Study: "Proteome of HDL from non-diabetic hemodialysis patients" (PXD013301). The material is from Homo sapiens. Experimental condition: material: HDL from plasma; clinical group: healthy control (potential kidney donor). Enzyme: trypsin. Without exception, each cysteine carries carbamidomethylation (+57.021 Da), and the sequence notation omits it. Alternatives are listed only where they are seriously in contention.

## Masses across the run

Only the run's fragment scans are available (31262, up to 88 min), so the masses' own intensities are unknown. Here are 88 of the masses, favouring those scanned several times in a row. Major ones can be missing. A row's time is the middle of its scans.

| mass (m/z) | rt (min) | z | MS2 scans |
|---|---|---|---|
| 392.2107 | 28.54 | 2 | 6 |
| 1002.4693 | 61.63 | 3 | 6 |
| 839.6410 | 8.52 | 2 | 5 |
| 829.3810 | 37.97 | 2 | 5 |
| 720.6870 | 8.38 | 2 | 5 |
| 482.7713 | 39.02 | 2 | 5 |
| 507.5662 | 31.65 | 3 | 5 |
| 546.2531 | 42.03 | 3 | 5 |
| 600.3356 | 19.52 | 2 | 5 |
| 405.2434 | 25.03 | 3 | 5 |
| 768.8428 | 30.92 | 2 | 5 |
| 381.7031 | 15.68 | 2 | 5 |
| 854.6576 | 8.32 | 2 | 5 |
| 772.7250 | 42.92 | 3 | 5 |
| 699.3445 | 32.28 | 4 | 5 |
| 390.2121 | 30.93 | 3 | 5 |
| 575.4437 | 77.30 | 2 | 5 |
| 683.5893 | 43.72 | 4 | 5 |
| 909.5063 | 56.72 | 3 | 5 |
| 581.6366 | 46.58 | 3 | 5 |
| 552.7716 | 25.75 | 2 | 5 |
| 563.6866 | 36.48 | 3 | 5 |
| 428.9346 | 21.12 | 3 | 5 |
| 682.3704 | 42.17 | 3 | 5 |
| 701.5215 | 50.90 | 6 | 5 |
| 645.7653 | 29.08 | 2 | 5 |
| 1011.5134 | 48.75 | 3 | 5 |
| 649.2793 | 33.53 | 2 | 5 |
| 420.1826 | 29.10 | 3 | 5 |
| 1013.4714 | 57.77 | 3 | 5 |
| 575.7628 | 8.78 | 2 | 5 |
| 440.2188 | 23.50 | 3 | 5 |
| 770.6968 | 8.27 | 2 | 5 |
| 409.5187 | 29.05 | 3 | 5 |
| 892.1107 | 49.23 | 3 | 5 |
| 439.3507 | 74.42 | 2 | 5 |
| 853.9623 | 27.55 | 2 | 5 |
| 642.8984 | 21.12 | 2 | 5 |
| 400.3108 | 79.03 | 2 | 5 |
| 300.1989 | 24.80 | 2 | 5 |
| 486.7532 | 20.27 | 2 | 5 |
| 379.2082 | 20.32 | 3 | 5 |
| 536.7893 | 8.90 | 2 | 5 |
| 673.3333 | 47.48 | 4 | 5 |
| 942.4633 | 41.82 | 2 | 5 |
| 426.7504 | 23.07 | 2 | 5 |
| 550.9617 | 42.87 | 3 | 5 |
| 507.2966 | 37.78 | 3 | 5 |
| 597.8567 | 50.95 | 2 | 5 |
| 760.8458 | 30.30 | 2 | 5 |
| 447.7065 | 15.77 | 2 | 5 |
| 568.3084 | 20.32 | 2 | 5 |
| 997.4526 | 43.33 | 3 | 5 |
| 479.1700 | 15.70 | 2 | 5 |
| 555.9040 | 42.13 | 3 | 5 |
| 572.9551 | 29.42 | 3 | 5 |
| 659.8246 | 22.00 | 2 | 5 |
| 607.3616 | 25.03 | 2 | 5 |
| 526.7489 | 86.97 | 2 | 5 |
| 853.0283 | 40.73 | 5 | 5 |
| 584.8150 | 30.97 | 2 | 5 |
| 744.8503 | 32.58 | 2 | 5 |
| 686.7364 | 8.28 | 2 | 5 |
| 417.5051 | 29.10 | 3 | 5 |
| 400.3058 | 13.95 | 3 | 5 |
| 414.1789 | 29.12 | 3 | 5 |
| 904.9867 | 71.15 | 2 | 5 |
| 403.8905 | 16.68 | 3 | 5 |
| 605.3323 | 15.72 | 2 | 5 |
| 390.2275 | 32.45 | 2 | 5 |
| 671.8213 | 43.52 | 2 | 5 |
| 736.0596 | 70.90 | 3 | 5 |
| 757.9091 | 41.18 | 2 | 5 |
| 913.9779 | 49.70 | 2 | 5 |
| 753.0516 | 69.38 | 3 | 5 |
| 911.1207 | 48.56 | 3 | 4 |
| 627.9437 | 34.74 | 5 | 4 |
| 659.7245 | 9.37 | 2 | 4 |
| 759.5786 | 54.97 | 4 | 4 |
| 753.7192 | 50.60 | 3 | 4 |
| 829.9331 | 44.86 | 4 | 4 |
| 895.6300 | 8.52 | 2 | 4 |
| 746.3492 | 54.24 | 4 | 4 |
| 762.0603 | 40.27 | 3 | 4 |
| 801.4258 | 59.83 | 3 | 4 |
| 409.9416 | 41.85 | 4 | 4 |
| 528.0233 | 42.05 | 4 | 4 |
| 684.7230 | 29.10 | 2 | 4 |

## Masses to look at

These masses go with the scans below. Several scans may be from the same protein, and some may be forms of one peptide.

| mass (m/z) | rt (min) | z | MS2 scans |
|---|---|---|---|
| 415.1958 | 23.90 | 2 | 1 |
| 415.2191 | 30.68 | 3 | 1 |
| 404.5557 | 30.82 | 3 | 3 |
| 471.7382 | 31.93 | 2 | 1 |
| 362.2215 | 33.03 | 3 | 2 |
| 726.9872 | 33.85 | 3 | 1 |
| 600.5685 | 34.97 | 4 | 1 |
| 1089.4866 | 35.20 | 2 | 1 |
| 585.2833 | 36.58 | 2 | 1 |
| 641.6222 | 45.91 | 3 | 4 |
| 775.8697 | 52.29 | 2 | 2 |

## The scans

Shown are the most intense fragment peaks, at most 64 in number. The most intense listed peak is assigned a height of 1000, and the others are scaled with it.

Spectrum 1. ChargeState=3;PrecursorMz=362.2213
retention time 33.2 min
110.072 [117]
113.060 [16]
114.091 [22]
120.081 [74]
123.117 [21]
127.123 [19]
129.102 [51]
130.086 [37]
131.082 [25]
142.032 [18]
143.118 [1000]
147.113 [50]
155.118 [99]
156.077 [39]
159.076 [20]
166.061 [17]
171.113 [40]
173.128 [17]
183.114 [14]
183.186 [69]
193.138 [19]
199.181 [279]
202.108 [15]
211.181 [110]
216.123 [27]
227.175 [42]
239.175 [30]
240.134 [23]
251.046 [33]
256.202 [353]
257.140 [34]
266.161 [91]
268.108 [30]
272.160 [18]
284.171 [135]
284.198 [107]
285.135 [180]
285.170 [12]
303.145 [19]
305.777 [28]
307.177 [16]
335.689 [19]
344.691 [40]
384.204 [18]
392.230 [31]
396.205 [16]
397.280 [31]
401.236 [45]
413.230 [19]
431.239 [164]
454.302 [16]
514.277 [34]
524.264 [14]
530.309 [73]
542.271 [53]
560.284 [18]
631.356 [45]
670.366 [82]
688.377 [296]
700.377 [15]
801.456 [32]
Assignment: LLGLAGNALSR (moderate, 75%) / none of these (very low, 25%)
Matched peaks: a3 256.20, y7 688.38, a2 199.18, b3 284.20, y7-H2O 670.37, y8^2 401.24, b2 227.18, y7^2 344.69, y8 801.46, y8-H2O^2 392.23, b4 397.28, y7-H2O^2 335.69, internal ALS 272.16

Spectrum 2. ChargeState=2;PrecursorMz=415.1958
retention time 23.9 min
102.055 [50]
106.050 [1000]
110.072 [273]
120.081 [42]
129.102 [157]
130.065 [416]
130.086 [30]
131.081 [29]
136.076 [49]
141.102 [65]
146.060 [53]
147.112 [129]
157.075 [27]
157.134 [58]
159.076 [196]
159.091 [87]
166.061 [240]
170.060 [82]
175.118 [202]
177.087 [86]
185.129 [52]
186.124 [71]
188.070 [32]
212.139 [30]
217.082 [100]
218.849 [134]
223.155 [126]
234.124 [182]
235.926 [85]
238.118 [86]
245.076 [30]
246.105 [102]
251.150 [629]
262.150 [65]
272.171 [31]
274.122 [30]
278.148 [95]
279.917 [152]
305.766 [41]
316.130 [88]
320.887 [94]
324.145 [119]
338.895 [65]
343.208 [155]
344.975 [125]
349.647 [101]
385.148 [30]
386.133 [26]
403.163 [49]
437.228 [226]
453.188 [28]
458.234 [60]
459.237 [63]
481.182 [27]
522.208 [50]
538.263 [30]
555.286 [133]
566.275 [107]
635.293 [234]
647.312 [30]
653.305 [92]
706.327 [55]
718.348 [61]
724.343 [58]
Assignment: IHWESAS (high, 95%)
Matched peaks: y1 106.05, b2 251.15, immonium H 110.07, b5-H2O 635.29, b3 437.23, y2-H2O 159.08, a2 223.16, internal HW 324.15, b4 566.28, y3-H2O 246.11, y6-H2O^2 349.65, internal ES 217.08, b5 653.31, internal WE 316.13, immonium W 159.09, y2 177.09, b6 724.34, b6-H2O 706.33, immonium E 102.06, internal WES 403.16, internal HWE 453.19

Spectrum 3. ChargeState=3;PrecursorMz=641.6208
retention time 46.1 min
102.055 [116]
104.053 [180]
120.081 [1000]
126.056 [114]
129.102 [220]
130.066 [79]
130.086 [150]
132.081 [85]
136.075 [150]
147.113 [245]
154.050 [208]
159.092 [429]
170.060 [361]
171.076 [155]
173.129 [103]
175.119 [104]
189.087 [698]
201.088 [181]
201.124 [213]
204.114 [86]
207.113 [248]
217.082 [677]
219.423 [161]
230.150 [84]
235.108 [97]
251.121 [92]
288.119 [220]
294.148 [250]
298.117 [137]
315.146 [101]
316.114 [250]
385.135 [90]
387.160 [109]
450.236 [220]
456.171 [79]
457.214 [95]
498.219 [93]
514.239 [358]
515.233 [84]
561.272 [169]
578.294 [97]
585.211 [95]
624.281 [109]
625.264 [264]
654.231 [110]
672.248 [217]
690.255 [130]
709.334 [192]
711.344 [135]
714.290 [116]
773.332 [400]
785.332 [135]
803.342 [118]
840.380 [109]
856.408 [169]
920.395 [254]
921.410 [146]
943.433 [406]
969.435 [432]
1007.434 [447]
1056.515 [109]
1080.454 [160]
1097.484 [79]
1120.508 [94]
Assignment: SEAEDASLLSFMQGYM[Oxidation]K (very high, 99%)
Matched peaks: immonium F 120.08, a2 189.09, b2 217.08, y8 1007.43, y8-CH4SO 943.43, y6 773.33, y5-NH3 625.26, y7 920.40, y2 294.15, internal AED 316.11, internal SF-CO 207.11, y1 147.11, b3 288.12, y1-H2O 129.10, y4-CH4SO 450.24, b7-H2O 672.25, internal SL 201.12, y6-CH4SO 709.33, internal EA 201.09, immonium M 104.05, y7-CH4SO 856.41, y1-NH3 130.09, immonium Y 136.08, b8-H2O 785.33, b7 690.26, b8 803.34, immonium E 102.06, y9-CH4SO 1056.52, internal SL-CO 173.13, internal SF 235.11, y5-CH4SO 578.29, b6-H2O 585.21, y3 457.21, y9 1120.51, y2-CH4SO 230.15

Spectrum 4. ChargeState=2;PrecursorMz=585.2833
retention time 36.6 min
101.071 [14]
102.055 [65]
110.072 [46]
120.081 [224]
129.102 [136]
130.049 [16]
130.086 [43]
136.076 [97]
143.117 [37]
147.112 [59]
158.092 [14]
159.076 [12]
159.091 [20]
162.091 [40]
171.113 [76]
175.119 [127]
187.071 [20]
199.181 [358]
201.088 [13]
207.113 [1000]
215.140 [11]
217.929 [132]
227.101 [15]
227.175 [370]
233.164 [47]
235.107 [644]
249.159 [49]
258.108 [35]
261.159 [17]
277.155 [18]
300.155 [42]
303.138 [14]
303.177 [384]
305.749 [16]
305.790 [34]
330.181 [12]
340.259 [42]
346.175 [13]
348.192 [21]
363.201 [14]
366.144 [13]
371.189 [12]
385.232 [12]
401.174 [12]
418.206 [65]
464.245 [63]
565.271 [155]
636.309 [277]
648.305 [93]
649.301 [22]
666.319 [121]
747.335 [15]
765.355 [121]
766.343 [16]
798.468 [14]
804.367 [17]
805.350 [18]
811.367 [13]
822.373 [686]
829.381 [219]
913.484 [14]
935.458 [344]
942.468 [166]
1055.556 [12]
Assignment: SFLGEAFDGAR (very high, 99%)
Matched peaks: a2 207.11, y8 822.37, b2 235.11, y3 303.18, y9 935.46, y6 636.31, immonium F 120.08, y5 565.27, y1 175.12, y7 765.36, internal LG 171.11, immonium E 102.06, y4 418.21, internal FL-CO 233.16, internal LGE 300.16, internal LG-CO 143.12, internal GEA 258.11, b3 348.19, internal GE 187.07, y8-NH3 805.35, internal FL 261.16, y8-H2O 804.37, y7-H2O 747.34, y1-NH3 158.09, internal EA 201.09, b3-H2O 330.18, y4-NH3 401.17, internal LGEA 371.19, internal GE-CO 159.08

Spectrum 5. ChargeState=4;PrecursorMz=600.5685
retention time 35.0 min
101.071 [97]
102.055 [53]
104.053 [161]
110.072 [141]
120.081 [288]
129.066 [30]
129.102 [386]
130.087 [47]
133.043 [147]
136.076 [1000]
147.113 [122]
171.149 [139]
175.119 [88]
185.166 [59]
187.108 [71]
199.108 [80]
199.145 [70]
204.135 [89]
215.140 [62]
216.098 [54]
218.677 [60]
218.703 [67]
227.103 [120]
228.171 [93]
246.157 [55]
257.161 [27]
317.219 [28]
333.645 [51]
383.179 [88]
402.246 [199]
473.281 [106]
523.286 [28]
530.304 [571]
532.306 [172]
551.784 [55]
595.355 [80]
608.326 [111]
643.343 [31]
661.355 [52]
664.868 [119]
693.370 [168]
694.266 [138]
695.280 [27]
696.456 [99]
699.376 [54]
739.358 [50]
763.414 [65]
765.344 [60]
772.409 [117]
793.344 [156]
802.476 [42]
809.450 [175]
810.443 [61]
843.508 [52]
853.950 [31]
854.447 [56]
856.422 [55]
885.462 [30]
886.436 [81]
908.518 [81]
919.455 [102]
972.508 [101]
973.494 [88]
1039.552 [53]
Assignment: TPEPRPSLSHLLSQYYGAGVAR (very high, 99%)
Matched peaks: immonium Y 136.08, y6 530.30, y4 402.25, y7 693.37, immonium H 110.07, internal PE 227.10, b12^2 664.87, b14^2 772.41, b11^2 608.33, y5 473.28, immonium Q 101.07, y1 175.12, b2 199.11, b14-H2O^2 763.41, b15^2 13C 854.45, b10^2 551.78, y8 856.42, y2 246.16, internal SQ 216.10, b13-H2O^2 699.38, immonium E 102.06, b15^2 853.95, internal GA 129.07

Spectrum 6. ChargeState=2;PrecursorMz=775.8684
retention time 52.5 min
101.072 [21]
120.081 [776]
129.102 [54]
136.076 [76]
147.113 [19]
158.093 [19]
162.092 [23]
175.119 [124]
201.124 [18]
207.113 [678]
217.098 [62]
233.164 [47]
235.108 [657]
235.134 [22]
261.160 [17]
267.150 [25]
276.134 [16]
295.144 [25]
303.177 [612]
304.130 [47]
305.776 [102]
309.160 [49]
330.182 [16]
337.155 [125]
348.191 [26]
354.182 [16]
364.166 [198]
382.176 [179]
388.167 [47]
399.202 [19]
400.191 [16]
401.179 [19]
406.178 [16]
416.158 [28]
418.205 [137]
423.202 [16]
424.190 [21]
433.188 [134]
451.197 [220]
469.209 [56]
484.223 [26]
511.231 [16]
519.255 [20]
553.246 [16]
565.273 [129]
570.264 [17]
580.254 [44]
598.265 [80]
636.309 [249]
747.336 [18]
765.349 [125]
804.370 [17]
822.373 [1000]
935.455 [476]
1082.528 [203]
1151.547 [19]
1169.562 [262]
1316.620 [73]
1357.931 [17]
Compared with scan 4, this peptide measures about 381.17 Da heavier. Recurring here: scan 4's y1, y3, y4, y5, y6, y7, y8 and y9.
Assignment: SFFSFLGEAFDGAR (very high, 99%)
Matched peaks: y8 822.37, immonium F 120.08, a2 207.11, b2 235.11, y3 303.18, y9 935.46, y11 1169.56, y6 636.31, b4-H2O 451.20, y10 1082.53, b3-H2O 364.17, b3 382.18, y4 418.21, y5 565.27, y7 765.35, y1 175.12, b5-H2O 598.27, y12 1316.62, b2-H2O 217.10, b4 469.21, internal FL-CO 233.16, internal SFL 348.19, internal FF 295.14, internal FF-CO 267.15, y11-H2O 1151.55, y1-NH3 158.09, y4-NH3 401.18, y7-H2O 747.34, internal FL 261.16, y8-H2O 804.37, internal SFL-H2O 330.18, y4-H2O 400.19, a3 354.18

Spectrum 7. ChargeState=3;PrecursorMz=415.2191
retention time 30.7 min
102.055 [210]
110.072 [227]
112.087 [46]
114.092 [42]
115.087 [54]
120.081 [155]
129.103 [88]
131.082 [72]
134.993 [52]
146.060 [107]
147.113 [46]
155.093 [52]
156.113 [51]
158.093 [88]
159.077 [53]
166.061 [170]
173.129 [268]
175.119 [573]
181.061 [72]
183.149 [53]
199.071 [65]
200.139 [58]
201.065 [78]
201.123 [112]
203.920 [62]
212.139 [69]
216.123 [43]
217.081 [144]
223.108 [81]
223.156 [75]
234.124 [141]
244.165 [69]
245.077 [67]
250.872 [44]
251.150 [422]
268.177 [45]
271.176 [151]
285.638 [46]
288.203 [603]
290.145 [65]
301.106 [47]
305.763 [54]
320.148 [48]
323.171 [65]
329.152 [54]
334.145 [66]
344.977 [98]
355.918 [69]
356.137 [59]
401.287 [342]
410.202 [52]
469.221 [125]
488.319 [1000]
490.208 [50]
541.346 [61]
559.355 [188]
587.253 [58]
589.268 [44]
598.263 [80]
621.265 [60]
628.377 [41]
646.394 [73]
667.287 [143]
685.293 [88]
Assignment: IHW[Dioxidation]ESASLLR (high, 90%)
Matched peaks: y4 488.32, y2 288.20, y1 175.12, b2 251.15, y3 401.29, internal SL-CO 173.13, immonium H 110.07, immonium E 102.06, y5 559.36, y2-NH3 271.18, internal ES 217.08, b5-H2O 667.29, b3 469.22, internal SL 201.12, y1-NH3 158.09, b5 685.29, b4 598.26, a2 223.16, y6 646.39, internal SA-CO 131.08, b5-H2O^2 334.15, internal ES-H2O 199.07, y5-H2O 541.35, internal HW[Dioxidation] 356.14, internal SA 159.08, immonium R-NH3 112.09, y6-H2O 628.38

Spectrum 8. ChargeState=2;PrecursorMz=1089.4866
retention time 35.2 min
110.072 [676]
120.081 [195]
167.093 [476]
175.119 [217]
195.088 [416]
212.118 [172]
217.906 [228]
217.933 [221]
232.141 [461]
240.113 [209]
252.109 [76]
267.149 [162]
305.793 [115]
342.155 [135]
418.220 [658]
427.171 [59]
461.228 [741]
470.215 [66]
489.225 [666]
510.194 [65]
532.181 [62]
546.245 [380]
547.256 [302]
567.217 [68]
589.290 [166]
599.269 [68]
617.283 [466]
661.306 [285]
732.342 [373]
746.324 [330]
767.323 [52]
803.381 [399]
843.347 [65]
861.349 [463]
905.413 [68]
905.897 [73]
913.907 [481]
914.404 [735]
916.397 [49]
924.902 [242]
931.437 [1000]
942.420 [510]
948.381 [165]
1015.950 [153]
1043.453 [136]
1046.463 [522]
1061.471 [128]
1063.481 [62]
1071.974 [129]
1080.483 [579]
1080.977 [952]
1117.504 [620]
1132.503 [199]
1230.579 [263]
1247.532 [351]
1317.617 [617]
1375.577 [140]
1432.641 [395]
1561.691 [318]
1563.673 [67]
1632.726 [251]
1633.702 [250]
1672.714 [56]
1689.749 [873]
Assignment: FFGHGAEDSLADQAANEWGR (very high, 99%)
Matched peaks: y8 931.44, precursor-NH3^2 1080.98, y16 1689.75, a4 461.23, y8-NH3 914.40, immonium H 110.07, b4 489.23, y3 418.22, y10 1117.50, y12 1317.62, precursor-H2O^2 1080.48, y9 1046.46, y18^2 942.42, y17^2 913.91, internal GH-CO 167.09, b6 617.28, b8 861.35, y2 232.14, internal GH 195.09, y7 803.38, y13 1432.64, b5 546.25, y6 732.34, b12 1247.53, b7 746.32, y14 1561.69, y4 547.26, y5 661.31, y11 1230.58, y15 1632.73, y1 175.12, b11 1132.50, immonium F 120.08, a6 589.29, b9 948.38, a2 267.15, y19^2 1015.95, b13 1375.58, b10-H2O 1043.45, internal FGH 342.16, b10 1061.47, internal GHG 252.11, b6-H2O 599.27, b8-H2O 843.35, y16-NH3 1672.71

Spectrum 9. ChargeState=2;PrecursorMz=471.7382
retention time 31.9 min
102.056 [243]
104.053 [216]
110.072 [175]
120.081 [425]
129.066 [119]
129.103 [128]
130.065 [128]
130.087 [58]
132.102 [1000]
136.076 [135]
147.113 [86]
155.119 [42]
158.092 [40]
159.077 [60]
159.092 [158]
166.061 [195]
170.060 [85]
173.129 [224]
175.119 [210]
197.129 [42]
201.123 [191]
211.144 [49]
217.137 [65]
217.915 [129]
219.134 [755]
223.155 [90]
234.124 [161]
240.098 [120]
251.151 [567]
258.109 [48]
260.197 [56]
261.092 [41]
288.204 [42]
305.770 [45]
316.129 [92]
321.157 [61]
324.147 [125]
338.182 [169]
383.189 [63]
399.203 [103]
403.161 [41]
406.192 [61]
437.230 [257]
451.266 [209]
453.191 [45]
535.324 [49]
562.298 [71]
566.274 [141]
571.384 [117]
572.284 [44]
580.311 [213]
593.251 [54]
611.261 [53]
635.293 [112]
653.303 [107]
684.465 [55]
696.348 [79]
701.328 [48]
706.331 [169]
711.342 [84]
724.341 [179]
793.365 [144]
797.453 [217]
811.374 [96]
Compared with scan 2, this peptide measures about 113.08 Da heavier. Shared peaks include that scan's b2, b3, b4, b5 and b6. Moved by the same mass: scan 2's y1 to 219.13 (y2 here).
Assignment: IHWESASL (very high, 99%)
Matched peaks: y1 132.10, y2 219.13, b2 251.15, b3 437.23, immonium E 102.06, y2-H2O 201.12, b6 724.34, immonium H 110.07, b6-H2O 706.33, immonium W 159.09, b7-H2O 793.37, b4 566.27, internal HW 324.15, b5-H2O 635.29, b5 653.30, b7 811.37, internal WE 316.13, a2 223.16, a6 696.35, b7^2 406.19, internal SA 159.08, internal HWE 453.19, internal WES 403.16

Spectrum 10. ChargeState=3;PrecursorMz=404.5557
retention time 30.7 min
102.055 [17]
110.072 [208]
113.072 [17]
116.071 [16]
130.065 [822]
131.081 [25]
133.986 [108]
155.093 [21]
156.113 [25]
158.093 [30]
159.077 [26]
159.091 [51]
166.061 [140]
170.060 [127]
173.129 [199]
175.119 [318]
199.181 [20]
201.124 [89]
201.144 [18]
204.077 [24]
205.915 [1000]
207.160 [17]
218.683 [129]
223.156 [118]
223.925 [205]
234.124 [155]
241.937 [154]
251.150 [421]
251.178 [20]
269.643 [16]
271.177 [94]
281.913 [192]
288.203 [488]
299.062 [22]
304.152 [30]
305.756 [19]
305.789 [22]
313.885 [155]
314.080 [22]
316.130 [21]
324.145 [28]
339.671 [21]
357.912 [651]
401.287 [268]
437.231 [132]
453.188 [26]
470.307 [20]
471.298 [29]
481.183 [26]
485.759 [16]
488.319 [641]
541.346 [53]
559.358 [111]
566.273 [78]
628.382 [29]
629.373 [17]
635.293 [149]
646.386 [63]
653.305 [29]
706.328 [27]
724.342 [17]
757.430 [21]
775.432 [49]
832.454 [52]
Relative to scan 7, the neutral mass is about 31.99 Da lighter. Recurring here: scan 7's b2, y1, y2, y3, y4, y5 and y6. Moved by the same mass: that scan's b3 to 437.23, b4 to 566.27, b5 to 653.31.
Assignment: IHWESASLLR (very high, 99%)
Matched peaks: y4 488.32, y2 288.20, b2 251.15, y1 175.12, y3 401.29, immonium H 110.07, internal SL-CO 173.13, b5-H2O 635.29, b3 437.23, a2 223.16, y5 559.36, y2-NH3 271.18, internal SL 201.12, b4 566.27, y6 646.39, y5-H2O 541.35, immonium W 159.09, y7 775.43, y1-NH3 158.09, y6-H2O 628.38, b5 653.31, y4-NH3 471.30, internal HW 324.15, b6-H2O 706.33, internal HWE 453.19, internal SA 159.08, internal SA-CO 131.08, internal WE 316.13, y4-H2O 470.31, b6 724.34, immonium E 102.06

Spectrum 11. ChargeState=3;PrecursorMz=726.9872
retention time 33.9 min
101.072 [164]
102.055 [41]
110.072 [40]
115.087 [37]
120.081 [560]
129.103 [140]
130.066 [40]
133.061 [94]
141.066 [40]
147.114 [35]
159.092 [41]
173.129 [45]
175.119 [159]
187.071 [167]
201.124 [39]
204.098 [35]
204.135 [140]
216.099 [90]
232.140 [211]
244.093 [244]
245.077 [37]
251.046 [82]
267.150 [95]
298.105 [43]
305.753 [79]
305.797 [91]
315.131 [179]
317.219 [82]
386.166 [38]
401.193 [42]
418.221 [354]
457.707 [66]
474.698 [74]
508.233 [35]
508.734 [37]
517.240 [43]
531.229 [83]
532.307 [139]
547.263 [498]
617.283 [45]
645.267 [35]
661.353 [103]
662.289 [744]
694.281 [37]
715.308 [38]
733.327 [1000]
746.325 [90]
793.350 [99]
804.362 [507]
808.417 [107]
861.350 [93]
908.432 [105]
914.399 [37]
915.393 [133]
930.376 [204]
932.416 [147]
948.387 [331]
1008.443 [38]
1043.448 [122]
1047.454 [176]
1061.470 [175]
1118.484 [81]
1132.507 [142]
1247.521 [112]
Compared with scan 8, this peptide measures about 0.98 Da heavier. Recurring here: scan 8's b9, b10, b11, b12, y1, y2, y3 and y4. Moved by the same mass: scan 8's y5 to 662.29, y6 to 733.33, y7 to 804.36, y8 to 932.42, y9 to 1047.45.
Assignment: FFGHGAEDSLADQAAN[Deamidated]EWGR (very high, 99%)
Matched peaks: y6 733.33, y5 662.29, immonium F 120.08, y7 804.36, y4 547.26, y3 418.22, b9 948.39, internal DQ 244.09, y2 232.14, b9-H2O 930.38, internal ADQ 315.13, y9 1047.45, b10 1061.47, internal AD 187.07, immonium Q 101.07, y1 175.12, y8 932.42, b11 1132.51, y8-NH3 915.39, b10-H2O 1043.45, b12 1247.52, a2 267.15, b8 861.35, b7 746.33, internal DQ-CO 216.10, y10 1118.48, b9^2 474.70, y8-H2O^2 457.71, b6 617.28, internal SL-CO 173.13, y3-NH3 401.19, immonium W 159.09, immonium E 102.06, immonium H 110.07, internal SL 201.12, y6-H2O 715.31, internal ADQA 386.17, internal ED 245.08, y17^2 914.40, y5-NH3 645.27

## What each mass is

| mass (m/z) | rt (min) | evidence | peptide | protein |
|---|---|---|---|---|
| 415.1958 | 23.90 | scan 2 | IHWESAS | C3 |
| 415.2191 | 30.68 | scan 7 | IHW[Dioxidation]ESASLLR | C3 |
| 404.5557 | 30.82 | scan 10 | IHWESASLLR | C3 |
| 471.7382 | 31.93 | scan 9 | IHWESASL | C3 |
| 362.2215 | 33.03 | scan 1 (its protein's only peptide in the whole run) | LLGLAGNALSR (uncertain) | TPBGL, if the peptide is right (rests on one peptide) |
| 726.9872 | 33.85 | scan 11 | FFGHGAEDSLADQAAN[Deamidated]EWGR | SAA1 |
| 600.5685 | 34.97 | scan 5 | TPEPRPSLSHLLSQYYGAGVAR | PGLYRP2 |
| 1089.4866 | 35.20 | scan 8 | FFGHGAEDSLADQAANEWGR | SAA1 |
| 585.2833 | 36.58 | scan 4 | SFLGEAFDGAR | SAA1 (or a close relative) |
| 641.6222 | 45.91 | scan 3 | SEAEDASLLSFMQGYM[Oxidation]K | APOC3 |
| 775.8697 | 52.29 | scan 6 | SFFSFLGEAFDGAR | SAA1 (or a close relative) |

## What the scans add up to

- Scans 2, 7, 9 and 10: 3 peptides of Complement C3 (C3, P01024). These scans cover residues 1311-1320 of its 1663 residues.
- Scans 4, 6, 8 and 11: 3 peptides of Serum amyloid A-1 protein (SAA1, P0DJI8). These scans cover residues 20-33 and 86-105 of its 122 residues. 2 of the peptides could also come from a close relative.